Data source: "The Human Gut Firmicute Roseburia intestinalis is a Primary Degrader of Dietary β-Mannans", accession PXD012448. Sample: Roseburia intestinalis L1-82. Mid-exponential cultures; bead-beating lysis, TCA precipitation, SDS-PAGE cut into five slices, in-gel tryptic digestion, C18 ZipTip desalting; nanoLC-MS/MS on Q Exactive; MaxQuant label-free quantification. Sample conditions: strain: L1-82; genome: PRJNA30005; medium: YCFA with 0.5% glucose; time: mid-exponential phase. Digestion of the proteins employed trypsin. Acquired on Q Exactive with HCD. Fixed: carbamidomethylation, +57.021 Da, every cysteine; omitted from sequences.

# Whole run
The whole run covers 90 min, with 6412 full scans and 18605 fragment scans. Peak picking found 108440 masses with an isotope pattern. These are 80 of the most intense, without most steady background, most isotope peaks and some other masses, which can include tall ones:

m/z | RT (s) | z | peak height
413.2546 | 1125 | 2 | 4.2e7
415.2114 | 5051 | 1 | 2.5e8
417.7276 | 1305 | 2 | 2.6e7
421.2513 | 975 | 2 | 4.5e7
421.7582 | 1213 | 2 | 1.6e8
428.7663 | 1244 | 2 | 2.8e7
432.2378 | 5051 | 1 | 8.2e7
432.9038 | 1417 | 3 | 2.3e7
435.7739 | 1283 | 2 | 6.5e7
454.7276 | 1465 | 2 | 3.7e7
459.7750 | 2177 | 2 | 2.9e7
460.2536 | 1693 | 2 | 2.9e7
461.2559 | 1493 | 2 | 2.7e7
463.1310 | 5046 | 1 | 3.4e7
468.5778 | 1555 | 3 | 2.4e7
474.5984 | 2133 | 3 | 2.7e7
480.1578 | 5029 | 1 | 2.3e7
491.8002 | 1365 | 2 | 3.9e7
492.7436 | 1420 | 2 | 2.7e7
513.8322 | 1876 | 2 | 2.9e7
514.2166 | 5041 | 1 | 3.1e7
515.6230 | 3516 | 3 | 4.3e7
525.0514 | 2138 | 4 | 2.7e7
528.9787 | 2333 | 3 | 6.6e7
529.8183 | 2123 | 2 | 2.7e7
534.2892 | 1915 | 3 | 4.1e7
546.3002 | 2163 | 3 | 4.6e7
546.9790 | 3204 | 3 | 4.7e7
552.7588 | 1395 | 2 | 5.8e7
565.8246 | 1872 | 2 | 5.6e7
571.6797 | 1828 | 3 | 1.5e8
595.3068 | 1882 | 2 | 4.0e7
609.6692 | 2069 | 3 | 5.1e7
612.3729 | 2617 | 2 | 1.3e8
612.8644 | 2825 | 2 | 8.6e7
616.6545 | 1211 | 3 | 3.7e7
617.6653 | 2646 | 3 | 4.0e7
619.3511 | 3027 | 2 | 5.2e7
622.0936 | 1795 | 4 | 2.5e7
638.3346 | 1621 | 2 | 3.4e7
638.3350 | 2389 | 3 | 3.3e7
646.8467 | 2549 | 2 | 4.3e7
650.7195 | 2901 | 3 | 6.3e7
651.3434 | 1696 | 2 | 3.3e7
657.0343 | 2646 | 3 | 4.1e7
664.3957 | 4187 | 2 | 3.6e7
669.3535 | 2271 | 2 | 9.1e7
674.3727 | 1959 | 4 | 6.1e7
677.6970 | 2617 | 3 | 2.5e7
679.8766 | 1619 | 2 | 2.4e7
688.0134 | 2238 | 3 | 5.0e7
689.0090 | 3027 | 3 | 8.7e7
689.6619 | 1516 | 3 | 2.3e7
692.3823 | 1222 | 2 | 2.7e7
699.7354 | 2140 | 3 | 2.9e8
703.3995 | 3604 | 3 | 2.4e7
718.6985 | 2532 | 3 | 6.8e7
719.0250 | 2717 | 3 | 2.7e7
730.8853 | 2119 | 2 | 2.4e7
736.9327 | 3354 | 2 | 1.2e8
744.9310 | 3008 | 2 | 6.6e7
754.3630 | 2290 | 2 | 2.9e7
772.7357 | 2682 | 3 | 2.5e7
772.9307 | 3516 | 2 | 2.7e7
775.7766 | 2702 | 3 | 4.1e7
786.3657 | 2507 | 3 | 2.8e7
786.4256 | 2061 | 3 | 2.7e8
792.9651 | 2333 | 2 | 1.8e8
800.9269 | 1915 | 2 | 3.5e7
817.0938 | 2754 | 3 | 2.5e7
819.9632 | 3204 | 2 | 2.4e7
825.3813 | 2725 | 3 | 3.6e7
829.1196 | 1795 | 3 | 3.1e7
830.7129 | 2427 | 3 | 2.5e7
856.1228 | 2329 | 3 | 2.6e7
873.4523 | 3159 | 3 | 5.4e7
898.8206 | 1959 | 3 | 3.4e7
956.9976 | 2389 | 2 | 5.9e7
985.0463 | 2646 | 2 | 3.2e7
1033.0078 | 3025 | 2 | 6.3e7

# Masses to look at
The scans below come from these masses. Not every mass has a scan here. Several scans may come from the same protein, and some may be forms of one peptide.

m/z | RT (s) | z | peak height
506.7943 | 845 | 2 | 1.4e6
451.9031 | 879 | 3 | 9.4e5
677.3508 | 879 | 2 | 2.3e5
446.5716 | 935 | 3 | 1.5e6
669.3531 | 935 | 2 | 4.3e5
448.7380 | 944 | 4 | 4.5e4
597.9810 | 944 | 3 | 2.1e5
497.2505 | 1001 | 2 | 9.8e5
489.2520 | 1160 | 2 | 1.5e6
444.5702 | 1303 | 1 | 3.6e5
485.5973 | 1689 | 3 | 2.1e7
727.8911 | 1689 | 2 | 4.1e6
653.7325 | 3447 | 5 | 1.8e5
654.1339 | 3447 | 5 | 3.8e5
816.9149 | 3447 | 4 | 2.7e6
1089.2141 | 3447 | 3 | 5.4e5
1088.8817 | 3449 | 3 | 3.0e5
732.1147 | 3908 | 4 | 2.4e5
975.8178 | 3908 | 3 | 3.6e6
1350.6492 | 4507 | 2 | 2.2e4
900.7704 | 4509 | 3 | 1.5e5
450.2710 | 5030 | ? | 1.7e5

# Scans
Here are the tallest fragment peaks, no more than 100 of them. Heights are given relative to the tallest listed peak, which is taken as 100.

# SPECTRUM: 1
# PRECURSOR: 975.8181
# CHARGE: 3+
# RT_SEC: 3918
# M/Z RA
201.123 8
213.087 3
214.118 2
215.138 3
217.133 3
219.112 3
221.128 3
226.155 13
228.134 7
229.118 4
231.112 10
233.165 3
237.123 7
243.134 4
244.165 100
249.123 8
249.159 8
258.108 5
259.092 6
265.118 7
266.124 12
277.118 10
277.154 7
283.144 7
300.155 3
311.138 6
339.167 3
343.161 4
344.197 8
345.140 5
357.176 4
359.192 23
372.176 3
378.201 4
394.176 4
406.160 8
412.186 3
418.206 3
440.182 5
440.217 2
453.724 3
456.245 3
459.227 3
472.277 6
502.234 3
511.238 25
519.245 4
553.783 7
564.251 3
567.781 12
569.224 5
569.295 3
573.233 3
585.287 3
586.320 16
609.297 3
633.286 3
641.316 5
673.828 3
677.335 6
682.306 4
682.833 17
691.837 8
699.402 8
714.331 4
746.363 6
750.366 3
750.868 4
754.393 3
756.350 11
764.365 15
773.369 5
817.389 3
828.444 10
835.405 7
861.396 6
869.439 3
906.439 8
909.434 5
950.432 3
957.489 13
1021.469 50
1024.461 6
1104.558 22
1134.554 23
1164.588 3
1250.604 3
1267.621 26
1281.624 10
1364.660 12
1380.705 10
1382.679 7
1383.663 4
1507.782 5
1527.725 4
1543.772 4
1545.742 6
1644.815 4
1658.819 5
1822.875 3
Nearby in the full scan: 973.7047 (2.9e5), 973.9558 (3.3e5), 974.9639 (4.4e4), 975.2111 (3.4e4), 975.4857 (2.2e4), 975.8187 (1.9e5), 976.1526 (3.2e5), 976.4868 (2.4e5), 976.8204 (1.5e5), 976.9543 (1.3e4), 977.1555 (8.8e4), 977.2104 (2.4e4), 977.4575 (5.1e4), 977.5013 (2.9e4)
Peptide call: AGHPGGSLSAADIFTYLYFEELNIDPK
Certainty: secure
Peak annotations: 244.17 [y2 +PK], 359.19 [y3 +D], 472.28 [y4 +I], 586.32 [y5 +N], 699.40 [y6 +L], 828.44 [y7 +E], 957.49 [y8 +E], 1104.56 [y9 +F], 1267.62 [y10 +Y], 1380.71 [y11 +L], 1543.77 [y12 +Y], 1644.82 [y13 +T], 266.12 [b3 +AGH], 564.25 [b7], 677.34 [b8 +L], 764.37 [b9 +S], 835.41 [b10 +A], 418.21 [b10^2], 906.44 [b11 +A], 453.72 [b11^2], 1021.47 [b12 +D], 511.24 [b12^2], 1134.55 [b13 +I], 567.78 [b13^2], 1281.62 [b14 +F], 641.32 [b14^2], 1382.68 [b15 +T], 691.84 [b15^2], 1545.74 [b16 +Y], 773.37 [b16^2], 1658.82 [b17 +L], 226.16 [y2-H2O], 569.30 [y5-NH3], 1250.60 [y10-NH3], 746.36 [b9-H2O], 817.39 [b10-H2O], 502.23 [b12-H2O^2], 1364.66 [b15-H2O], 682.83 [b15-H2O^2], 1527.73 [b16-H2O], 201.12 [internal SL], 213.09 [internal DP], 215.14 [internal EL-CO], 221.13 [internal FT-CO], 228.13 [internal LN], 229.12 [internal DI], 231.11 [internal FT-H2O], 237.12 [internal TY-CO], 243.13 [internal EL], 249.12 [internal FT], 249.16 [internal YL-CO], 258.11 [internal AAD], 259.09 [internal EE], 265.12 [internal TY], 277.12 [internal FE], 277.15 [internal YL], 283.14 [internal YF-CO], 300.16 [internal ADI], 311.14 [internal YF], 339.17 [internal ELN-H2O], 343.16 [internal NID], 345.14 [internal SAAD], 357.18 [internal ELN], 372.18 [internal EEL], 378.20 [internal TYL], 394.18 [internal FTY-H2O], 406.16 [internal FEE], 412.19 [internal FTY], 440.18 [internal YFE], 440.22 [internal YLY], 456.25 [internal LNID], 519.25 [internal FEEL], 569.22 [internal YFEE]

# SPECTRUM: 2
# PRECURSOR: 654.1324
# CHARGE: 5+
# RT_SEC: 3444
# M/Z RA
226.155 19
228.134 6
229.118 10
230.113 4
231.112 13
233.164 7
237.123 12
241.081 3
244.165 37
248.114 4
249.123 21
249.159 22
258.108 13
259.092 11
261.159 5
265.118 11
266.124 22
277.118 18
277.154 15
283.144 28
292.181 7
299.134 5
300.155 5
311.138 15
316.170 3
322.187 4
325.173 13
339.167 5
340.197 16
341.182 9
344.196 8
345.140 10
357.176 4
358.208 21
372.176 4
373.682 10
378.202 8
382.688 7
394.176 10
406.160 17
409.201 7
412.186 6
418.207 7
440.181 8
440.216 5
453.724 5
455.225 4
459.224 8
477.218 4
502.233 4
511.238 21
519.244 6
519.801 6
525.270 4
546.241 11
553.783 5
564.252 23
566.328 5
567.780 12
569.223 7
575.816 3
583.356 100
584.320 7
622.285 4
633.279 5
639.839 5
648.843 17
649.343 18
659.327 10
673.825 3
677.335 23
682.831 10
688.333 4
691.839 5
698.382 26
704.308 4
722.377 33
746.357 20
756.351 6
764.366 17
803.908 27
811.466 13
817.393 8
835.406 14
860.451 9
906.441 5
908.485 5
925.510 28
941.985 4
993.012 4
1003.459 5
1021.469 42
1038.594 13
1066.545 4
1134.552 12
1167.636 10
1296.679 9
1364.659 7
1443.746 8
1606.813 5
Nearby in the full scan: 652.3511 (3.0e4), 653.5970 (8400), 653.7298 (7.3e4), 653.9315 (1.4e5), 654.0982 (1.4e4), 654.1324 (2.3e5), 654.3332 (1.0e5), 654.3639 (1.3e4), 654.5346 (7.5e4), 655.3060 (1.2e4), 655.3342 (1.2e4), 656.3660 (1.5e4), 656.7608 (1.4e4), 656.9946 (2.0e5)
Peptide call: AGHPGGSLSAADIFTYLYFEELNIDPKNPK via the M+2 peak
Certainty: secure
Peak annotations: 244.17 [y2 +PK], 358.21 [y3 +N], 583.36 [y5 +PK], 292.18 [y5^2], 698.38 [y6 +D], 811.47 [y7 +I], 925.51 [y8 +N], 1038.59 [y9 +L], 519.80 [y9^2], 1167.64 [y10 +E], 584.32 [y10^2], 1296.68 [y11 +E], 648.84 [y11^2], 1443.75 [y12 +F], 722.38 [y12^2], 1606.81 [y13 +Y], 803.91 [y13^2], 860.45 [y14^2 +L], 941.99 [y15^2 +Y], 266.12 [b3 +AGH], 477.22 [b6 +PGG], 564.25 [b7 +S], 677.34 [b8 +L], 764.37 [b9 +S], 382.69 [b9^2], 835.41 [b10 +A], 418.21 [b10^2], 906.44 [b11 +A], 453.72 [b11^2], 1021.47 [b12 +D], 511.24 [b12^2], 1134.55 [b13 +I], 567.78 [b13^2], 691.84 [b15^2 +FT], 226.16 [y2-H2O], 340.20 [y3-H2O], 341.18 [y3-NH3], 566.33 [y5-NH3], 908.49 [y8-NH3], 639.84 [y11-H2O^2], 248.11 [b3-H2O], 546.24 [b7-H2O], 659.33 [b8-H2O], 746.36 [b9-H2O], 373.68 [b9-H2O^2], 817.39 [b10-H2O], 409.20 [b10-H2O^2], 1003.46 [b12-H2O], 502.23 [b12-H2O^2], 1364.66 [b15-H2O], 682.83 [b15-H2O^2], 649.34 [a8], 228.13 [internal LN], 229.12 [internal DI], 230.11 [internal SAA], 231.11 [internal FT-H2O], 233.16 [internal IF-CO], 237.12 [internal TY-CO], 241.08 [internal EE-H2O], 249.12 [internal FT], 249.16 [internal YL-CO], 258.11 [internal AAD], 259.09 [internal EE], 261.16 [internal IF], 265.12 [internal TY], 277.12 [internal FE], 277.15 [internal YL], 283.14 [internal YF-CO], 299.13 [internal PGGS], 300.16 [internal ADI], 311.14 [internal YF], 339.17 [internal ELN-H2O], 345.14 [internal SAAD], 357.18 [internal ELN], 372.18 [internal EEL], 378.20 [internal TYL], 394.18 [internal FTY-H2O], 406.16 [internal FEE], 412.19 [internal FTY], 440.18 [internal YFE], 440.22 [internal YLY], 455.23 [internal DPKN], 519.24 [internal FEEL], 525.27 [internal IFTY], 569.22 [internal YFEE]

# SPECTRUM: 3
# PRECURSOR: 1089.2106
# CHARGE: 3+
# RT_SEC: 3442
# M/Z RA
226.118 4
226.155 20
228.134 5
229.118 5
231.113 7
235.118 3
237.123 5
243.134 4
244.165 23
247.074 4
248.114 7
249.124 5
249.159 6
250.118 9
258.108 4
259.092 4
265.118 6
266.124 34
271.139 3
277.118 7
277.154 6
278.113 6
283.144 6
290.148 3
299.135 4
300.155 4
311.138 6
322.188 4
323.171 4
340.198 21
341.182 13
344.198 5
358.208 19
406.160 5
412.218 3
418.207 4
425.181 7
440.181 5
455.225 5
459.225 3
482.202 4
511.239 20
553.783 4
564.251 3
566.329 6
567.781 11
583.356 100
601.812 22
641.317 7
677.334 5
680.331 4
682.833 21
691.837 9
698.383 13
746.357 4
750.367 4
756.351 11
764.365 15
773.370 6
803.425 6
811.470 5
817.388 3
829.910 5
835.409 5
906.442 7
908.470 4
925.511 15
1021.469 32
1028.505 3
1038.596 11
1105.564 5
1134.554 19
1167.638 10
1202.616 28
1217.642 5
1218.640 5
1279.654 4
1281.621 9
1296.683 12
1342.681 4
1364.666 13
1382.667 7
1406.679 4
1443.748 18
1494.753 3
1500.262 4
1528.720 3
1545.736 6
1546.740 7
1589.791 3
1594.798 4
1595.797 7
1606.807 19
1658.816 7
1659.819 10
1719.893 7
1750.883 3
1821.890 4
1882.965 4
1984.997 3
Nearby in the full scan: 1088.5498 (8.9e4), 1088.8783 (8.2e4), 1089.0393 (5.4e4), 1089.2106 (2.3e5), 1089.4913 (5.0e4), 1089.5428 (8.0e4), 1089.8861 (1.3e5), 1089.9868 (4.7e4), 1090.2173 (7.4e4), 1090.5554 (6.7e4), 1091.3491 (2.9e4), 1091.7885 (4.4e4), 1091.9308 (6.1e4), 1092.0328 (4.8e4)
Peptide call: AGHPGGSLSAADIFTYLYFEELNIDPKNPK via the M+1 peak
Certainty: secure
Peak annotations: 244.17 [y2 +PK], 358.21 [y3 +N], 583.36 [y5 +PK], 698.38 [y6 +D], 811.47 [y7 +I], 925.51 [y8 +N], 1038.60 [y9 +L], 1167.64 [y10 +E], 1296.68 [y11 +E], 1443.75 [y12 +F], 1606.81 [y13 +Y], 1719.89 [y14 +L], 1882.97 [y15 +Y], 1500.26 [y27^2], 266.12 [b3 +AGH], 564.25 [b7], 677.33 [b8 +L], 764.37 [b9 +S], 835.41 [b10 +A], 418.21 [b10^2], 906.44 [b11 +A], 1021.47 [b12 +D], 511.24 [b12^2], 1134.55 [b13 +I], 567.78 [b13^2], 1281.62 [b14 +F], 641.32 [b14^2], 1382.67 [b15 +T], 691.84 [b15^2], 1545.74 [b16 +Y], 773.37 [b16^2], 1658.82 [b17 +L], 829.91 [b17^2], 1821.89 [b18 +Y], 226.16 [y2-H2O], 340.20 [y3-H2O], 341.18 [y3-NH3], 566.33 [y5-NH3], 1279.65 [y11-NH3], 1589.79 [y13-NH3], 1342.68 [y23-NH3^2], 248.11 [b3-H2O], 746.36 [b9-H2O], 817.39 [b10-H2O], 1364.67 [b15-H2O], 682.83 [b15-H2O^2], 228.13 [internal LN], 229.12 [internal DI], 231.11 [internal FT-H2O], 235.12 [internal HP], 237.12 [internal TY-CO], 243.13 [internal EL], 249.12 [internal FT], 249.16 [internal YL-CO], 258.11 [internal AAD], 259.09 [internal EE], 265.12 [internal TY], 277.12 [internal FE], 277.15 [internal YL], 283.14 [internal YF-CO], 299.14 [internal PGGS], 300.16 [internal ADI], 311.14 [internal YF], 406.16 [internal FEE], 412.22 [internal PGGSL], 440.18 [internal YFE], 455.23 [internal DPKN], 1546.74 [b16 M+1], 1659.82 [b17 M+1]

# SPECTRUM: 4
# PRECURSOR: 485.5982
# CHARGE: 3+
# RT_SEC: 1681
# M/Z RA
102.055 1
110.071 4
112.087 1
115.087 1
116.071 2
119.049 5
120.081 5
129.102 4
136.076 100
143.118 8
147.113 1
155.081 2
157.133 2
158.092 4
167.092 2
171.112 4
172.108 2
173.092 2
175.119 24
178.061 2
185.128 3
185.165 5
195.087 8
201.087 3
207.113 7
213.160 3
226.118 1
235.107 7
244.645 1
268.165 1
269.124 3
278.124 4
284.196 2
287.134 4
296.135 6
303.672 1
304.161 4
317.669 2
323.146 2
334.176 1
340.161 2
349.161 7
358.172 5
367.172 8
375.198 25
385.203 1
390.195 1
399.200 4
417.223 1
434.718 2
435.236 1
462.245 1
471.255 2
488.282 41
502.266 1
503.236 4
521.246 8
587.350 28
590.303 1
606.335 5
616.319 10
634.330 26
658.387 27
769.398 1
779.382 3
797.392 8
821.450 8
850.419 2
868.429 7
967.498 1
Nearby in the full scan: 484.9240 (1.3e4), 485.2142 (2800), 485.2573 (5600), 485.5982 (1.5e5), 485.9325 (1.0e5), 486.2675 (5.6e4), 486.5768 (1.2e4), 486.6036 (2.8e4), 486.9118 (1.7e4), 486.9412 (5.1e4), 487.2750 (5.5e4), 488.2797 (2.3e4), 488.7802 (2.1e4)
Peptide call: GHTAPGLYAVLAER
Certainty: secure
Peak annotations: 175.12 [y1 +R], 304.16 [y2 +E], 375.20 [y3 +A], 488.28 [y4 +L], 244.65 [y4^2], 587.35 [y5 +V], 658.39 [y6 +A], 821.45 [y7 +Y], 195.09 [b2 +GH], 296.14 [b3 +T], 367.17 [b4 +A], 521.25 [b6 +PG], 634.33 [b7 +L], 317.67 [b7^2], 797.39 [b8 +Y], 399.20 [b8^2], 868.43 [b9 +A], 434.72 [b9^2], 967.50 [b10 +V], 158.09 [y1-NH3], 287.13 [y2-NH3], 358.17 [y3-NH3], 471.26 [y4-NH3], 278.12 [b3-H2O], 349.16 [b4-H2O], 503.24 [b6-H2O], 616.32 [b7-H2O], 779.38 [b8-H2O], 390.20 [b8-H2O^2], 850.42 [b9-H2O], 167.09 [a2], 606.34 [a7], 769.40 [a8], 143.12 [internal GL-CO], 155.08 [internal PG], 157.13 [internal LA-CO], 171.11 [internal GL], 173.09 [internal TA], 185.13 [internal LA], 185.17 [internal VL-CO], 201.09 [internal AE], 207.11 [internal YA-CO], 213.16 [internal VL], 226.12 [internal APG], 235.11 [internal YA], 268.17 [internal PGL], 284.20 [internal AVL], 334.18 [internal GLY], 502.27 [internal PGLYA], 102.06 [immonium E], 110.07 [immonium H], 112.09 [immonium R-NH3], 136.08 [immonium Y]

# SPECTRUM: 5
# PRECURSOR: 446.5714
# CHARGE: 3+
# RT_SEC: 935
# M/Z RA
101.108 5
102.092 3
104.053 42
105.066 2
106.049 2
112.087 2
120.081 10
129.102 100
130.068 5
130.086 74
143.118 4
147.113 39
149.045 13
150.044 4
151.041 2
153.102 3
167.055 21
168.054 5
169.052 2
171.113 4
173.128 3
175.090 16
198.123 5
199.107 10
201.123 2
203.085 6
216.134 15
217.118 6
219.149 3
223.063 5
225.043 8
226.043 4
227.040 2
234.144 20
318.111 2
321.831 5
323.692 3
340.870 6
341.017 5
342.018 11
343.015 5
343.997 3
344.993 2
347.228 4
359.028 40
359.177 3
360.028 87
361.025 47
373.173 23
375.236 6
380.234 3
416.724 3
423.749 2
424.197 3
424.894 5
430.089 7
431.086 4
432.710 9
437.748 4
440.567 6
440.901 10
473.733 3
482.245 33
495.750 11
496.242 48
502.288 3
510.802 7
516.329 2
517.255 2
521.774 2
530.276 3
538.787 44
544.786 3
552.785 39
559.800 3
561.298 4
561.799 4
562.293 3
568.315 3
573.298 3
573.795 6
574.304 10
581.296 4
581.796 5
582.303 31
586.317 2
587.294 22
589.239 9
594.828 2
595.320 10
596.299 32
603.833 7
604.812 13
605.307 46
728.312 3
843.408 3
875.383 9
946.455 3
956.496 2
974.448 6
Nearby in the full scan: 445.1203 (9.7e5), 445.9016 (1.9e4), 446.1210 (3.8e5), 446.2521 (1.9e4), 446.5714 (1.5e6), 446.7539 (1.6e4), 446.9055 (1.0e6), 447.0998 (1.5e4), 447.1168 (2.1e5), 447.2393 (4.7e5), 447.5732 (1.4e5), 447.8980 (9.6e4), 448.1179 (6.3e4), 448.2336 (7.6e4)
Peptide call: MADRDRFVLSK
Certainty: secure
Peak annotations: 147.11 [y1 +K], 234.14 [y2 +S], 347.23 [y3 +L], 375.24 [y6^2 +RFV], 510.80 [y8^2 +RD], 340.87 [y8^3], 568.32 [y9^2 +D], 603.83 [y10^2 +A], 203.09 [b2 +MA], 318.11 [b3 +D], 589.24 [b5 +RD], 373.17 [b6^2 +R], 496.24 [b8^2 +FV], 552.79 [b9^2 +L], 596.30 [b10^2 +S], 129.10 [y1-H2O], 130.09 [y1-NH3], 216.13 [y2-H2O], 217.12 [y2-NH3], 423.75 [y7-H2O^2], 502.29 [y8-NH3^2], 559.80 [y9-NH3^2], 594.83 [y10-H2O^2], 595.32 [y10-NH3^2], 728.31 [b6-NH3], 875.38 [b7-NH3], 974.45 [b8-NH3], 587.29 [b10-H2O^2], 175.09 [a2], 440.57 [prec-H2O^3], 173.13 [internal LS-CO], 201.12 [internal LS], 516.33 [internal RFVL], 101.11 [immonium K], 104.05 [immonium M], 112.09 [immonium R-NH3], 120.08 [immonium F], 440.90 [prec-H2O^3 M+1]

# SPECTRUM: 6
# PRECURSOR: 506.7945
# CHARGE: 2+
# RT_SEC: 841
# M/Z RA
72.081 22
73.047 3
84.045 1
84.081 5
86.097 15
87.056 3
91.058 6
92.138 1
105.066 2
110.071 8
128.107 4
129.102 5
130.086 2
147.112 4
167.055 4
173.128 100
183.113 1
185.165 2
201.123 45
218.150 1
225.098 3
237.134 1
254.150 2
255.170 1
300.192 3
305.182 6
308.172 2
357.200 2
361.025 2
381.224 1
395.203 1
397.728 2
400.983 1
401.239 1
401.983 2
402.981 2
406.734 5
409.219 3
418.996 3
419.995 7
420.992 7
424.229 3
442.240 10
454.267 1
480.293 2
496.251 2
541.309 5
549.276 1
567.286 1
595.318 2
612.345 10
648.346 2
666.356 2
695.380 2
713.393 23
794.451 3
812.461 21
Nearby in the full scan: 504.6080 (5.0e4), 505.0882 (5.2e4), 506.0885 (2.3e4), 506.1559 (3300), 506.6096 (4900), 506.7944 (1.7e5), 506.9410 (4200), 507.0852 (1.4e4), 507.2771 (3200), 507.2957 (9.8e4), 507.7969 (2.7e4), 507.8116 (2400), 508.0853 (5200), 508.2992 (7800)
Peptide call: SIVTAVHSAK
Certainty: secure
Peak annotations: 147.11 [y1 +K], 218.15 [y2 +A], 305.18 [y3 +S], 442.24 [y4 +H], 541.31 [y5 +V], 612.35 [y6 +A], 713.39 [y7 +T], 357.20 [y7^2], 812.46 [y8 +V], 406.73 [y8^2], 201.12 [b2 +SI], 300.19 [b3 +V], 401.24 [b4 +T], 129.10 [y1-H2O], 130.09 [y1-NH3], 424.23 [y4-H2O], 595.32 [y6-NH3], 695.38 [y7-H2O], 794.45 [y8-H2O], 397.73 [y8-H2O^2], 183.11 [b2-H2O], 454.27 [b5-H2O], 173.13 [a2], 225.10 [internal HS], 237.13 [internal VH], 308.17 [internal AVH], 395.20 [internal AVHS], 409.22 [internal TAVH], 72.08 [immonium V], 84.08 [immonium K-NH3], 86.10 [immonium L/I], 110.07 [immonium H]

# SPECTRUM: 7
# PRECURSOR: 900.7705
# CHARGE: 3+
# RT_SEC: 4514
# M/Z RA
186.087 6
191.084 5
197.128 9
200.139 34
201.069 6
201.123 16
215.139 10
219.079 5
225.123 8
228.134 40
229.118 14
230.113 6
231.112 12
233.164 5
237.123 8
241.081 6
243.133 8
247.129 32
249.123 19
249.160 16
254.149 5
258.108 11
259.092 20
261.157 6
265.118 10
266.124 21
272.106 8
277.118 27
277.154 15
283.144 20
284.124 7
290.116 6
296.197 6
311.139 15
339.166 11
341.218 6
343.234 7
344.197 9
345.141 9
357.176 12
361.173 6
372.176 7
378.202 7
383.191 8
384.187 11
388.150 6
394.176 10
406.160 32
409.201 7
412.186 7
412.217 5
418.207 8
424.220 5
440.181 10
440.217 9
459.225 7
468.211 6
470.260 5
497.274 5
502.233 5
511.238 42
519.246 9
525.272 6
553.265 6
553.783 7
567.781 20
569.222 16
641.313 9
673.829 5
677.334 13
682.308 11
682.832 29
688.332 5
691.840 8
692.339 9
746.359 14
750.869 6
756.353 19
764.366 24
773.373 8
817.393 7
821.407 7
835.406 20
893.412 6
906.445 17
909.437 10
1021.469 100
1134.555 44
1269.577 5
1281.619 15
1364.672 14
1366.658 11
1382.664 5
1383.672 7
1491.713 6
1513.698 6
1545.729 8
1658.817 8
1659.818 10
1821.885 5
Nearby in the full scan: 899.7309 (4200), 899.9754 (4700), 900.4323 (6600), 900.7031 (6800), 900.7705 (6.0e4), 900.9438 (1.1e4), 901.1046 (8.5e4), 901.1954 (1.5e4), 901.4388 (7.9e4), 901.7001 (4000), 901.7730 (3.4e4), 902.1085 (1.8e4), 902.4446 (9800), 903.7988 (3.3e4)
Relative to scan 1, this peptide measures about 225.14 Da lighter. Shared peaks include scan 1's b13^2, b14, b14^2, b15, b15^2, b16, b16^2 and b17. Shifted by that mass: scan 1's y4 to 247.13 (y2 here), y5 to 361.17 (y3 here).
Peptide call: AGHPGGSLSAADIFTYLYFEELNID
Certainty: secure
Peak annotations: 247.13 [y2 +ID], 361.17 [y3 +N], 266.12 [b3 +AGH], 677.33 [b8], 764.37 [b9 +S], 835.41 [b10 +A], 418.21 [b10^2], 906.45 [b11 +A], 1021.47 [b12 +D], 511.24 [b12^2], 1134.56 [b13 +I], 567.78 [b13^2], 1281.62 [b14 +F], 641.31 [b14^2], 1382.66 [b15 +T], 691.84 [b15^2], 1545.73 [b16 +Y], 773.37 [b16^2], 1658.82 [b17 +L], 1821.89 [b18 +Y], 229.12 [y2-H2O], 746.36 [b9-H2O], 817.39 [b10-H2O], 409.20 [b10-H2O^2], 502.23 [b12-H2O^2], 1364.67 [b15-H2O], 682.83 [b15-H2O^2], 200.14 [internal LN-CO], 201.12 [internal SL], 215.14 [internal EL-CO], 225.12 [internal EL-H2O], 228.13 [internal LN], 230.11 [internal SAA], 231.11 [internal FT-H2O], 237.12 [internal TY-CO], 241.08 [internal EE-H2O], 243.13 [internal EL], 249.12 [internal FT], 249.16 [internal YL-CO], 258.11 [internal AAD], 259.09 [internal EE], 265.12 [internal TY], 277.12 [internal FE], 277.15 [internal YL], 283.14 [internal YF-CO], 311.14 [internal YF], 339.17 [internal ELN-H2O], 341.22 [internal LNI], 345.14 [internal SAAD], 357.18 [internal ELN], 372.18 [internal EEL], 378.20 [internal TYL], 388.15 [internal FEE-H2O], 394.18 [internal FTY-H2O], 406.16 [internal FEE], 412.19 [internal FTY], 412.22 [internal PGGSL], 424.22 [internal LYF], 440.18 [internal YFE], 440.22 [internal YLY], 470.26 [internal ELNI], 519.25 [internal FEEL], 525.27 [internal IFTY], 553.27 [internal LYFE], 569.22 [internal YFEE], 692.34 [b15^2 M+1], 1383.67 [b15 M+1], 1659.82 [b17 M+1]

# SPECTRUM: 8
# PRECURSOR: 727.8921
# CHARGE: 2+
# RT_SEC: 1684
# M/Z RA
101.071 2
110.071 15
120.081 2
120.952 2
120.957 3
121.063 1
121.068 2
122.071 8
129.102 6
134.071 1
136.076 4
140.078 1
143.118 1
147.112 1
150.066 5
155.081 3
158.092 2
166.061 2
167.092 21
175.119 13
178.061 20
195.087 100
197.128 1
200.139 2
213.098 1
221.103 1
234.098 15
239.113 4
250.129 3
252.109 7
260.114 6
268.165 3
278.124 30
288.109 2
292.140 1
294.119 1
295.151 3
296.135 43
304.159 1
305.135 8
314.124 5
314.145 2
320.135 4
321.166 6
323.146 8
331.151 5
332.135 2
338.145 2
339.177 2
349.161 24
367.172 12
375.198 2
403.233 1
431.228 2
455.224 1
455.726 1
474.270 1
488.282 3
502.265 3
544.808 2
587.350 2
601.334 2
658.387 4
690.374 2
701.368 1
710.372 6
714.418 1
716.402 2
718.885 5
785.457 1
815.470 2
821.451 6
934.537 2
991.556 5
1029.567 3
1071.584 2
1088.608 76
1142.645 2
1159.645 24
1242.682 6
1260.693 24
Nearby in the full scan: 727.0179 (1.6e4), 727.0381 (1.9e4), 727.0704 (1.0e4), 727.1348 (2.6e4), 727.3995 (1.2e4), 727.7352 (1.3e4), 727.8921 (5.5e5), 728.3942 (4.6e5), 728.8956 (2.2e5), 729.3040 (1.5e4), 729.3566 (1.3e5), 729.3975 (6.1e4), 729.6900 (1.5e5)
The same neutral mass as scan 4, at another charge and at about the same time. The peaks in common include scan 4's b4, y1, y2, y3, y4, y5, y6 and y7.
Peptide call: GHTAPGLYAVLAER
Certainty: secure
Peak annotations: 175.12 [y1 +R], 304.16 [y2 +E], 375.20 [y3 +A], 488.28 [y4 +L], 587.35 [y5 +V], 658.39 [y6 +A], 821.45 [y7 +Y], 934.54 [y8 +L], 991.56 [y9 +G], 1088.61 [y10 +P], 544.81 [y10^2], 1159.65 [y11 +A], 1260.69 [y12 +T], 195.09 [b2 +GH], 296.14 [b3 +T], 367.17 [b4 +A], 158.09 [y1-NH3], 1071.58 [y10-NH3], 1242.68 [y12-H2O], 690.37 [y13-H2O^2], 278.12 [b3-H2O], 349.16 [b4-H2O], 167.09 [a2], 339.18 [a4], 718.89 [prec-H2O^2], 155.08 [internal PG], 221.10 [internal HT-H2O], 239.11 [internal HT], 268.17 [internal PGL], 431.23 [internal PGLY], 502.27 [internal PGLYA], 601.33 [internal PGLYAV], 110.07 [immonium H], 136.08 [immonium Y]
Another precursor seems to contribute: NAQIDVVSAGQVVR, 2+, precursor 728.40. Ions: 314.15 [b3], 716.40 [y7], 815.47 [y8], 1029.57 [y10], 1142.65 [y11]

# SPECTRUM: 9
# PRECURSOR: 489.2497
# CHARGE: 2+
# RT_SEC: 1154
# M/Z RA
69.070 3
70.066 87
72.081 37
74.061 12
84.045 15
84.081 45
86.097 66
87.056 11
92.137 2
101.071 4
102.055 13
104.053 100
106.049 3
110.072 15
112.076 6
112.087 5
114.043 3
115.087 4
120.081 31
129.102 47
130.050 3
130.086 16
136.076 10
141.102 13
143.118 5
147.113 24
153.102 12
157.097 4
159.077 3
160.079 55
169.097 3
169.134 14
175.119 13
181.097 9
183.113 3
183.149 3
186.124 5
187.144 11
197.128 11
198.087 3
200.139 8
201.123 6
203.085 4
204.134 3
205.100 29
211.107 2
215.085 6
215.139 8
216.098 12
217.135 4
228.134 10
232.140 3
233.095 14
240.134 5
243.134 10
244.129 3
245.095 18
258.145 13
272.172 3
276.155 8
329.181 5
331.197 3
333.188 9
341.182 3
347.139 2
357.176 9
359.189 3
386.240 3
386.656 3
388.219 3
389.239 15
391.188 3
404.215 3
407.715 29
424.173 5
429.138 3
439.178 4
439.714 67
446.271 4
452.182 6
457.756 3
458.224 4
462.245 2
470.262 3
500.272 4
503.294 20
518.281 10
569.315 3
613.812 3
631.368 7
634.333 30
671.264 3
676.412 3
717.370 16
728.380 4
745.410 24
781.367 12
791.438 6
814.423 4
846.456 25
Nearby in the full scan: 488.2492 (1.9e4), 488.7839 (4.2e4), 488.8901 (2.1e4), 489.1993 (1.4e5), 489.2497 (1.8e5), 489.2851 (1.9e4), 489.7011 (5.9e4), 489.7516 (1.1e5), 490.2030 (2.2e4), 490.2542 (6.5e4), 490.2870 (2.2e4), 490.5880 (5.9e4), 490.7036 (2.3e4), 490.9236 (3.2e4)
Peptide call: MTNLELEK
Certainty: probable
Peak annotations: 147.11 [y1 +K], 276.16 [y2 +E], 389.24 [y3 +L], 518.28 [y4 +E], 631.37 [y5 +L], 745.41 [y6 +N], 846.46 [y7 +T], 233.10 [b2 +MT], 347.14 [b3 +N], 129.10 [y1-H2O], 130.09 [y1-NH3], 258.15 [y2-H2O], 500.27 [y4-H2O], 728.38 [y6-NH3], 215.09 [b2-H2O], 205.10 [a2], 329.18 [internal TNL], 357.18 [internal NLE], 458.22 [internal TNLE], 470.26 [internal NLEL], 74.06 [immonium T], 84.05 [immonium E-H2O], 84.08 [immonium K-NH3], 86.10 [immonium L/I], 87.06 [immonium N], 102.06 [immonium E], 104.05 [immonium M]

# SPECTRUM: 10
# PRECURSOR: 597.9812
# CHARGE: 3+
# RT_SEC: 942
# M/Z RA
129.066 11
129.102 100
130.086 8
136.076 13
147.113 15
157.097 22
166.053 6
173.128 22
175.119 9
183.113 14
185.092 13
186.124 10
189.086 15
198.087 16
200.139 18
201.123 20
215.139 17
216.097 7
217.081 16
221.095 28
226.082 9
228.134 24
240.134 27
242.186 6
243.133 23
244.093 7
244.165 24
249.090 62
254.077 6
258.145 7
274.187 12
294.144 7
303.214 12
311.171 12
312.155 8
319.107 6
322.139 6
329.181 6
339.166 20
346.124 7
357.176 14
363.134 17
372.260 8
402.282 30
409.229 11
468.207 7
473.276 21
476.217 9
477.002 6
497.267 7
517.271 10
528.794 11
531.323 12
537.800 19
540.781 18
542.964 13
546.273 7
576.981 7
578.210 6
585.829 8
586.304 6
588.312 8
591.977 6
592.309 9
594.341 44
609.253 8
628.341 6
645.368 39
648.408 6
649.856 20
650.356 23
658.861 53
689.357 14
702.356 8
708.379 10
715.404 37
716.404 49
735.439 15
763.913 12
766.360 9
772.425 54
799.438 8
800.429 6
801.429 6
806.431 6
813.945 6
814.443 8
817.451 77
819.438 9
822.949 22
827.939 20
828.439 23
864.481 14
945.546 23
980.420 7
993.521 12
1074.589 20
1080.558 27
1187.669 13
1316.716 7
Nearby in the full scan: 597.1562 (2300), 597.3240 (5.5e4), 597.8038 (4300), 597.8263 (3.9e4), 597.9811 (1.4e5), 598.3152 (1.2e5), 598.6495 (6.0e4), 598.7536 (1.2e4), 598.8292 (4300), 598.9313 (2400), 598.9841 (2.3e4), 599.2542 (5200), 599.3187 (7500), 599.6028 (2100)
Peptide call: M[+15.9949]TNLELEKTANEVRK
Certainty: secure
Peak annotations: 147.11 [y1 +K], 303.21 [y2 +R], 402.28 [y3 +V], 531.32 [y4 +E], 645.37 [y5 +N], 716.40 [y6 +A], 817.45 [y7 +T], 409.23 [y7^2], 945.55 [y8 +K], 473.28 [y8^2], 1074.59 [y9 +E], 537.80 [y9^2], 1187.67 [y10 +L], 594.34 [y10^2], 1316.72 [y11 +E], 658.86 [y11^2], 715.40 [y12^2 +L], 772.43 [y13^2 +N], 822.95 [y14^2 +T], 249.09 [b2 +M[+15.9949]T], 363.13 [b3 +N], 476.22 [b4 +L], 129.10 [y1-H2O], 130.09 [y1-NH3], 628.34 [y5-NH3], 799.44 [y7-H2O], 800.43 [y7-NH3], 528.79 [y9-H2O^2], 585.83 [y10-NH3^2], 649.86 [y11-H2O^2], 763.91 [y13-NH3^2], 813.95 [y14-H2O^2], 814.44 [y14-NH3^2], 185.09 [b2-CH4SO], 221.10 [a2], 591.98 [prec-H2O^3], 592.31 [prec-NH3^3], 198.09 [internal TN-H2O], 200.14 [internal NL-CO], 215.14 [internal LE-CO], 216.10 [internal TN], 226.08 [internal NE-H2O], 228.13 [internal NL], 240.13 [internal EK-H2O], 243.13 [internal LE], 244.09 [internal NE], 258.15 [internal EK], 311.17 [internal TNL-H2O], 329.18 [internal TNL], 339.17 [internal NLE-H2O], 357.18 [internal NLE], 650.36 [y11-H2O^2 M+1]

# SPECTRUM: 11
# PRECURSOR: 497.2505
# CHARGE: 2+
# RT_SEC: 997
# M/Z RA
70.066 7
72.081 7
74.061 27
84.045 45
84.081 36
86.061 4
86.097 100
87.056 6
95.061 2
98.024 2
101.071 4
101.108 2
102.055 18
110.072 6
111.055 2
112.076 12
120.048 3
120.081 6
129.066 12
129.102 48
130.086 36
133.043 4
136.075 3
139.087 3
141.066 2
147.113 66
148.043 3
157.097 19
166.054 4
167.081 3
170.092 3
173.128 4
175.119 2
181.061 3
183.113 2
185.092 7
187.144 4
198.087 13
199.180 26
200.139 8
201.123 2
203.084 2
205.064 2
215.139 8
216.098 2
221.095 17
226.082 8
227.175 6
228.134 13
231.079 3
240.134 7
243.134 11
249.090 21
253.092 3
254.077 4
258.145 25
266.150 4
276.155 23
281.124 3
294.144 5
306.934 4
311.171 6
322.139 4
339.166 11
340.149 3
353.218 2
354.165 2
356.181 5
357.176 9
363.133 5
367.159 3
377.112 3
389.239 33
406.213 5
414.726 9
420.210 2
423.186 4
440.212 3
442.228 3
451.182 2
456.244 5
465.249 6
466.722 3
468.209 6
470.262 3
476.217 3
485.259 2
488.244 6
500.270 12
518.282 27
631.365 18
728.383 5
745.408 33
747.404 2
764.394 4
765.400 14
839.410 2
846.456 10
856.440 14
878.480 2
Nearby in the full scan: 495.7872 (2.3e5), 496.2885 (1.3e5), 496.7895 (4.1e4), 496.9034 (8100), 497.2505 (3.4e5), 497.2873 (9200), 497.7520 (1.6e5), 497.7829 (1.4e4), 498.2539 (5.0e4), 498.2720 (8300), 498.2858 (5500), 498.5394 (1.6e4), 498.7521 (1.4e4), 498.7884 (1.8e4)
Relative to scan 9, this peptide measures about 16.00 Da heavier. Recurring here: that scan's y1, y2, y3, y4, y5, y6 and y7. Shifted by that mass: scan 9's b2 to 249.09, b3 to 363.13.
Peptide call: M[+15.9949]TNLELEK
Certainty: secure
Peak annotations: 147.11 [y1 +K], 276.16 [y2 +E], 389.24 [y3 +L], 518.28 [y4 +E], 631.37 [y5 +L], 745.41 [y6 +N], 846.46 [y7 +T], 249.09 [b2 +M[+15.9949]T], 363.13 [b3 +N], 476.22 [b4 +L], 129.10 [y1-H2O], 130.09 [y1-NH3], 258.15 [y2-H2O], 500.27 [y4-H2O], 728.38 [y6-NH3], 414.73 [y7-H2O^2], 185.09 [b2-CH4SO], 231.08 [b2-H2O], 120.05 [a1], 221.10 [a2], 465.25 [prec-CH4SO^2], 488.24 [prec-H2O^2], 198.09 [internal TN-H2O], 200.14 [internal NL-CO], 215.14 [internal LE-CO], 216.10 [internal TN], 228.13 [internal NL], 243.13 [internal LE], 339.17 [internal NLE-H2O], 357.18 [internal NLE], 470.26 [internal NLEL], 485.26 [internal LELE], 74.06 [immonium T], 84.05 [immonium E-H2O], 84.08 [immonium K-NH3], 86.10 [immonium L/I], 87.06 [immonium N], 101.11 [immonium K], 102.06 [immonium E]

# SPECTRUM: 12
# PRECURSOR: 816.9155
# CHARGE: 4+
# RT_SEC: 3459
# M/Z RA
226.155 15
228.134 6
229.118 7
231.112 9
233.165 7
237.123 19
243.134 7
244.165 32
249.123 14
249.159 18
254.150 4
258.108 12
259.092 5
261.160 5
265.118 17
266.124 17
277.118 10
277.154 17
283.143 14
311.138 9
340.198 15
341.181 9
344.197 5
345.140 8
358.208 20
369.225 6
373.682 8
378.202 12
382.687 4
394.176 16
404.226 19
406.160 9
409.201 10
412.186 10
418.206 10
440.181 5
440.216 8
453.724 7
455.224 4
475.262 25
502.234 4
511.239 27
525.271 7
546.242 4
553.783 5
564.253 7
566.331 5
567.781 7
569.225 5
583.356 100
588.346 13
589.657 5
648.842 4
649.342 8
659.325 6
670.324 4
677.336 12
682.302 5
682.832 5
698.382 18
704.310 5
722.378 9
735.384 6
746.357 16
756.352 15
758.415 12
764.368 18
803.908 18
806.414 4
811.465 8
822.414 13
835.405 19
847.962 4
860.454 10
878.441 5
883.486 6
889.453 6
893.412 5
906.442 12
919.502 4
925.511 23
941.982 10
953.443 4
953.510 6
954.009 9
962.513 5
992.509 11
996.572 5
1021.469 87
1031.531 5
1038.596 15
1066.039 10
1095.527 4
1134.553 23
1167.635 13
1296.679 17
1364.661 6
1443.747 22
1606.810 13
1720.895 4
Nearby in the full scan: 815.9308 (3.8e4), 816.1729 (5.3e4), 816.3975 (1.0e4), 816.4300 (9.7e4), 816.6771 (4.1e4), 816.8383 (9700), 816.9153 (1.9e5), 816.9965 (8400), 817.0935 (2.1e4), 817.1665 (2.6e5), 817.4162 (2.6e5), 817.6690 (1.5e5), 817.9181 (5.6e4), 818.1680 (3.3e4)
Against scan 1, the neutral mass is about 339.20 Da heavier. Recurring here: that scan's b10^2, b11, b11^2, b12, b12^2, b13, b13^2 and y2. Shifted by that mass: scan 1's y3 to 698.38 (y6 here), y4 to 811.47 (y7 here), y5 to 925.51 (y8 here), y6 to 1038.60 (y9 here), y7 to 1167.64 (y10 here).
Peptide call: AGHPGGSLSAADIFTYLYFEELNIDPKNPK
Certainty: secure
Peak annotations: 244.17 [y2 +PK], 358.21 [y3 +N], 583.36 [y5 +PK], 698.38 [y6 +D], 811.47 [y7 +I], 925.51 [y8 +N], 1038.60 [y9 +L], 1167.64 [y10 +E], 1296.68 [y11 +E], 648.84 [y11^2], 1443.75 [y12 +F], 722.38 [y12^2], 1606.81 [y13 +Y], 803.91 [y13^2], 860.45 [y14^2 +L], 941.98 [y15^2 +Y], 992.51 [y16^2 +T], 1066.04 [y17^2 +F], 266.12 [b3 +AGH], 564.25 [b7], 677.34 [b8 +L], 764.37 [b9 +S], 382.69 [b9^2], 835.41 [b10 +A], 418.21 [b10^2], 906.44 [b11 +A], 453.72 [b11^2], 1021.47 [b12 +D], 511.24 [b12^2], 1134.55 [b13 +I], 567.78 [b13^2], 226.16 [y2-H2O], 340.20 [y3-H2O], 341.18 [y3-NH3], 566.33 [y5-NH3], 546.24 [b7-H2O], 659.33 [b8-H2O], 746.36 [b9-H2O], 373.68 [b9-H2O^2], 409.20 [b10-H2O^2], 502.23 [b12-H2O^2], 1364.66 [b15-H2O], 682.83 [b15-H2O^2], 649.34 [a8], 878.44 [a11], 228.13 [internal LN], 229.12 [internal DI], 231.11 [internal FT-H2O], 233.17 [internal IF-CO], 237.12 [internal TY-CO], 243.13 [internal EL], 249.12 [internal FT], 249.16 [internal YL-CO], 258.11 [internal AAD], 259.09 [internal EE], 261.16 [internal IF], 265.12 [internal TY], 277.12 [internal FE], 277.15 [internal YL], 283.14 [internal YF-CO], 311.14 [internal YF], 345.14 [internal SAAD], 378.20 [internal TYL], 394.18 [internal FTY-H2O], 406.16 [internal FEE], 412.19 [internal FTY], 440.18 [internal YFE], 440.22 [internal YLY], 455.22 [internal DPKN], 525.27 [internal IFTY], 569.23 [internal YFEE]
Another precursor seems to contribute: AKLQEIAELKMPDLNAASLEAAMSM[+15.9949]IAGTAR, 4+, precursor 815.93. Ions: 404.23 [y4], 475.26 [y5], 588.35 [y6], 735.38 [y7], 822.41 [y8], 883.49 [b8], 996.57 [b9], 1095.53 [y11]

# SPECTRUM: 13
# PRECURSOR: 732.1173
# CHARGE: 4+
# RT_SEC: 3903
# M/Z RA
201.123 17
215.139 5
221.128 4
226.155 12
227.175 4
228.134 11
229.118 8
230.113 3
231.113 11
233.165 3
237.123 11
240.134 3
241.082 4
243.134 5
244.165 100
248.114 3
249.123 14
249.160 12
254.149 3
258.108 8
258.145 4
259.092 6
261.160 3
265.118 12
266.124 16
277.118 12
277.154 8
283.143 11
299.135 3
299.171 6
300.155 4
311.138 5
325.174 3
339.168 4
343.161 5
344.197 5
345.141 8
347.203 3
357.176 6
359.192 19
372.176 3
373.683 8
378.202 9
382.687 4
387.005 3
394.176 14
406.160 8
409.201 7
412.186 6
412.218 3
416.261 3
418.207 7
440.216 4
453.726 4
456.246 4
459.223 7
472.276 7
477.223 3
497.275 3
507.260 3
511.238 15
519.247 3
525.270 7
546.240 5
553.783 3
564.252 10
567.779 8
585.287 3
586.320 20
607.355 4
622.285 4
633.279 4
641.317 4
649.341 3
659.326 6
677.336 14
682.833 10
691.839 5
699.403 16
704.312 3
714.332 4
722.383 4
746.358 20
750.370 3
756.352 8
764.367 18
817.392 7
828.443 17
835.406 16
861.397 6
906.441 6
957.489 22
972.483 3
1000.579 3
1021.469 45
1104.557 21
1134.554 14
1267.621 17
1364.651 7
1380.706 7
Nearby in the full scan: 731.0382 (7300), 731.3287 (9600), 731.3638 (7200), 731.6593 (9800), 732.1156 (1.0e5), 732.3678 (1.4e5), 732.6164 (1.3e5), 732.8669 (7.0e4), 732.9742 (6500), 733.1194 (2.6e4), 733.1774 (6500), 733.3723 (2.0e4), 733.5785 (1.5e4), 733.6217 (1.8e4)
Same neutral mass as scan 1, at another charge and at about the same time. Shared peaks include scan 1's y4, y5, y6, y7, y8, y9, y10 and y11.
Peptide call: AGHPGGSLSAADIFTYLYFEELNIDPK
Certainty: secure
Peak annotations: 244.17 [y2 +PK], 359.19 [y3 +D], 472.28 [y4 +I], 586.32 [y5 +N], 699.40 [y6 +L], 828.44 [y7 +E], 957.49 [y8 +E], 1104.56 [y9 +F], 1267.62 [y10 +Y], 1380.71 [y11 +L], 266.12 [b3 +AGH], 477.22 [b6 +PGG], 564.25 [b7 +S], 677.34 [b8 +L], 339.17 [b8^2], 764.37 [b9 +S], 382.69 [b9^2], 835.41 [b10 +A], 418.21 [b10^2], 906.44 [b11 +A], 453.73 [b11^2], 1021.47 [b12 +D], 511.24 [b12^2], 1134.55 [b13 +I], 567.78 [b13^2], 641.32 [b14^2 +F], 691.84 [b15^2 +T], 226.16 [y2-H2O], 248.11 [b3-H2O], 546.24 [b7-H2O], 659.33 [b8-H2O], 746.36 [b9-H2O], 373.68 [b9-H2O^2], 817.39 [b10-H2O], 409.20 [b10-H2O^2], 1364.65 [b15-H2O], 682.83 [b15-H2O^2], 649.34 [a8], 201.12 [internal SL], 215.14 [internal EL-CO], 221.13 [internal FT-CO], 228.13 [internal LN], 229.12 [internal DI], 230.11 [internal SAA], 231.11 [internal FT-H2O], 233.17 [internal IF-CO], 237.12 [internal TY-CO], 240.13 [internal GSL-H2O], 241.08 [internal EE-H2O], 243.13 [internal EL], 249.12 [internal FT], 249.16 [internal YL-CO], 258.11 [internal AAD], 258.15 [internal GSL], 259.09 [internal EE], 261.16 [internal IF], 265.12 [internal TY], 277.12 [internal FE], 277.15 [internal YL], 283.14 [internal YF-CO], 299.14 [internal PGGS], 300.16 [internal ADI], 311.14 [internal YF], 343.16 [internal NID], 345.14 [internal SAAD], 357.18 [internal ELN], 372.18 [internal EEL], 378.20 [internal TYL], 394.18 [internal FTY-H2O], 406.16 [internal FEE], 412.19 [internal FTY], 412.22 [internal PGGSL], 440.22 [internal YLY], 456.25 [internal LNID], 519.25 [internal FEEL], 525.27 [internal IFTY]

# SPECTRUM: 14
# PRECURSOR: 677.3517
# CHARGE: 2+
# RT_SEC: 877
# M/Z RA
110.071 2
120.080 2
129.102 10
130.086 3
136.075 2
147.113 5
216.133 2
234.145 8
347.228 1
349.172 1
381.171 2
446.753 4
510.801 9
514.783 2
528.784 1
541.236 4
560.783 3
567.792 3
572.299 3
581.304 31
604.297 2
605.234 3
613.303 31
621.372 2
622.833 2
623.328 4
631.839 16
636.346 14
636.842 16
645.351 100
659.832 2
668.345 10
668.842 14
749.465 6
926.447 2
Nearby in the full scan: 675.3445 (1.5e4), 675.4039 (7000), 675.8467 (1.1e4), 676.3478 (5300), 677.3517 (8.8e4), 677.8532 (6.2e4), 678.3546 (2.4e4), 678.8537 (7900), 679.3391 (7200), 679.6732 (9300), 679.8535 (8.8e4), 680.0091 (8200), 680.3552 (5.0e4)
Compared with scan 5, the neutral mass is about 16.00 Da heavier. Recurring here: that scan's y1, y2, y3 and y8^2. Shifted by that mass, divided by the ion's charge: scan 5's b5 to 605.23, b6^2 to 381.17, b9^2 to 560.78, b10^2 to 604.30.
Peptide call: M[+15.9949]ADRDRFVLSK
Certainty: secure
Peak annotations: 147.11 [y1 +K], 234.15 [y2 +S], 347.23 [y3 +L], 749.47 [y6 +RFV], 510.80 [y8^2 +RD], 605.23 [b5], 381.17 [b6^2 +R], 560.78 [b9^2 +FVL], 604.30 [b10^2 +S], 129.10 [y1-H2O], 130.09 [y1-NH3], 216.13 [y2-H2O], 541.24 [b5-CH4SO], 645.35 [prec-CH4SO^2], 668.35 [prec-H2O^2], 668.84 [prec-NH3^2], 120.08 [immonium F]

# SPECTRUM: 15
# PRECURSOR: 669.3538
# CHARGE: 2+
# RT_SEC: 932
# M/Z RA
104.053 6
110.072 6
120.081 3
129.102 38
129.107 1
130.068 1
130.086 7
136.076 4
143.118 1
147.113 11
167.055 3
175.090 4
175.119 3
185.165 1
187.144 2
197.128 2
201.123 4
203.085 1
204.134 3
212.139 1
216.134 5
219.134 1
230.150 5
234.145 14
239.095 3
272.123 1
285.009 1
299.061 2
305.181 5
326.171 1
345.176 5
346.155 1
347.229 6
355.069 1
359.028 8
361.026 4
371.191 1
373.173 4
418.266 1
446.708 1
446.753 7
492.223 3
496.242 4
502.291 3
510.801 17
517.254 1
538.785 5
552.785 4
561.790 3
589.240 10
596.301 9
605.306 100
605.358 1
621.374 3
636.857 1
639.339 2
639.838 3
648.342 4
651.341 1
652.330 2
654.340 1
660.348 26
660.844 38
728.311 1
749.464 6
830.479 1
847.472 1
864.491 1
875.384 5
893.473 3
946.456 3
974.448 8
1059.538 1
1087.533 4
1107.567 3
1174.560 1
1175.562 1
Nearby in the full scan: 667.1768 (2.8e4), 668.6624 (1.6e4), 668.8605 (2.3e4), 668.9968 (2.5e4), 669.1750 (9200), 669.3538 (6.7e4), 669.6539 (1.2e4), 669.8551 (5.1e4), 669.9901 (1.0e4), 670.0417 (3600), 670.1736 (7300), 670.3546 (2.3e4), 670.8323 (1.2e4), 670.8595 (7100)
The same neutral mass as scan 5, in a different charge state and at about the same time. Shared peaks include scan 5's b6^2, b8^2, b9^2, b10^2, y1, y2, y3 and y8^2.
Peptide call: MADRDRFVLSK
Certainty: secure
Peak annotations: 147.11 [y1 +K], 234.15 [y2 +S], 347.23 [y3 +L], 749.46 [y6 +RFV], 864.49 [y7 +D], 510.80 [y8^2 +R], 203.09 [b2 +MA], 589.24 [b5 +DRD], 373.17 [b6^2 +R], 446.71 [b7^2 +F], 496.24 [b8^2 +V], 552.79 [b9^2 +L], 596.30 [b10^2 +S], 129.10 [y1-H2O], 130.09 [y1-NH3], 216.13 [y2-H2O], 847.47 [y7-NH3], 502.29 [y8-NH3^2], 728.31 [b6-NH3], 875.38 [b7-NH3], 974.45 [b8-NH3], 1087.53 [b9-NH3], 1174.56 [b10-NH3], 175.09 [a2], 660.35 [prec-H2O^2], 660.84 [prec-NH3^2], 201.12 [internal LS], 104.05 [immonium M], 120.08 [immonium F], 1175.56 [b10-NH3 M+1]

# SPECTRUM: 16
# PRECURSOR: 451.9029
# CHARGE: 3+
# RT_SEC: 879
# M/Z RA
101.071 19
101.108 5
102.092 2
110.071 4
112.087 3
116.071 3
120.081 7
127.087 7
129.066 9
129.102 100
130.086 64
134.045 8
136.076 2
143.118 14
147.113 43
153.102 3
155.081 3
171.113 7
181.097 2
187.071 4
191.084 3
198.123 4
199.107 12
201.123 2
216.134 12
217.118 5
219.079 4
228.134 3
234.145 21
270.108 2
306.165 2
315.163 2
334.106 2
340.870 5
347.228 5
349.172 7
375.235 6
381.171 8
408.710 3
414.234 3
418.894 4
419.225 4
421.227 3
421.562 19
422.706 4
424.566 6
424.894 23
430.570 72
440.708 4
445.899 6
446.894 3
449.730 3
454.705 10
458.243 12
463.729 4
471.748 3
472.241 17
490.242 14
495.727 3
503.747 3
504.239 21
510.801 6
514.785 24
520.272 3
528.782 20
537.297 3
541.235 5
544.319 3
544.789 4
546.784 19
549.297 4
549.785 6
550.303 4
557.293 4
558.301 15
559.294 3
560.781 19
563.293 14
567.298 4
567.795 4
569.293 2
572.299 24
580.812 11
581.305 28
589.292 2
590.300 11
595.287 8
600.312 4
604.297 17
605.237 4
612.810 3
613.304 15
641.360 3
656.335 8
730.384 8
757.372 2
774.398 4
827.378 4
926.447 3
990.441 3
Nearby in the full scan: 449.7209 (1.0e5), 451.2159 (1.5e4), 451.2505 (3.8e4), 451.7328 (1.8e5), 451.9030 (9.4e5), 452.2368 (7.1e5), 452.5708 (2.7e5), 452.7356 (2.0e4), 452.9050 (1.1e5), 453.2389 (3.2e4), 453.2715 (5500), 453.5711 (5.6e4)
The same neutral mass as scan 14, at another charge and at about the same time. Shared peaks include that scan's b5, b6^2, b9^2, b10^2, y1, y2, y3 and y8^2.
Peptide call: M[+15.9949]ADRDRFVLSK
Certainty: secure
Peak annotations: 147.11 [y1 +K], 234.15 [y2 +S], 347.23 [y3 +L], 375.24 [y6^2 +RFV], 510.80 [y8^2 +RD], 340.87 [y8^3], 219.08 [b2 +M[+15.9949]A], 334.11 [b3 +D], 605.24 [b5 +RD], 381.17 [b6^2 +R], 454.71 [b7^2 +F], 504.24 [b8^2 +V], 560.78 [b9^2 +L], 604.30 [b10^2 +S], 129.10 [y1-H2O], 130.09 [y1-NH3], 216.13 [y2-H2O], 217.12 [y2-NH3], 155.08 [b2-CH4SO], 270.11 [b3-CH4SO], 541.24 [b5-CH4SO], 990.44 [b8-NH3], 495.73 [b8-NH3^2], 595.29 [b10-H2O^2], 191.08 [a2], 430.57 [prec-CH4SO^3], 445.90 [prec-H2O^3], 101.11 [immonium K], 112.09 [immonium R-NH3], 120.08 [immonium F]

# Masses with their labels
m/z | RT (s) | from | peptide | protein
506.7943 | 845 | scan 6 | SIVTAVHSAK | tktA
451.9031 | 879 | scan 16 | M[+15.9949]ADRDRFVLSK | tktA
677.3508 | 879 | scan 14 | M[+15.9949]ADRDRFVLSK | tktA
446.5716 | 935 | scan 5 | MADRDRFVLSK | tktA
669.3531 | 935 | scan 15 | MADRDRFVLSK | tktA
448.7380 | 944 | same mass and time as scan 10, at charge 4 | M[+15.9949]TNLELEKTANEVRK | tktA
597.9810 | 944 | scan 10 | M[+15.9949]TNLELEKTANEVRK | tktA
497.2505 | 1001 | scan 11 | M[+15.9949]TNLELEK | tktA
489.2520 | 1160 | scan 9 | MTNLELEK | tktA
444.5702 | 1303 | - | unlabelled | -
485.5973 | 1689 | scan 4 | GHTAPGLYAVLAER | tktA
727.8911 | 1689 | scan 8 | GHTAPGLYAVLAER | tktA
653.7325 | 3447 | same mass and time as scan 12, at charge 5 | AGHPGGSLSAADIFTYLYFEELNIDPKNPK | tktA
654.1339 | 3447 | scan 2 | AGHPGGSLSAADIFTYLYFEELNIDPKNPK via the M+2 peak | tktA
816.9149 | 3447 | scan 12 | AGHPGGSLSAADIFTYLYFEELNIDPKNPK | tktA
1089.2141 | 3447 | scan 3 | AGHPGGSLSAADIFTYLYFEELNIDPKNPK via the M+1 peak | tktA
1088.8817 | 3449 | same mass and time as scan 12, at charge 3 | AGHPGGSLSAADIFTYLYFEELNIDPKNPK | tktA
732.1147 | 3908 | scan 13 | AGHPGGSLSAADIFTYLYFEELNIDPK | tktA
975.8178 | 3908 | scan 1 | AGHPGGSLSAADIFTYLYFEELNIDPK | tktA
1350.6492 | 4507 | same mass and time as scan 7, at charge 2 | AGHPGGSLSAADIFTYLYFEELNID | tktA
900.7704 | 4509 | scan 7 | AGHPGGSLSAADIFTYLYFEELNID | tktA
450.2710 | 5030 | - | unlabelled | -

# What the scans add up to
- Scans 1, 2, 3, 4, 5, 6, 7, 8, 9, 10, 11, 12, 13, 14, 15 and 16: 8 peptides of Transketolase 1 (tktA, C7GFA3). These scans cover residues 1-80 of its 278 residues.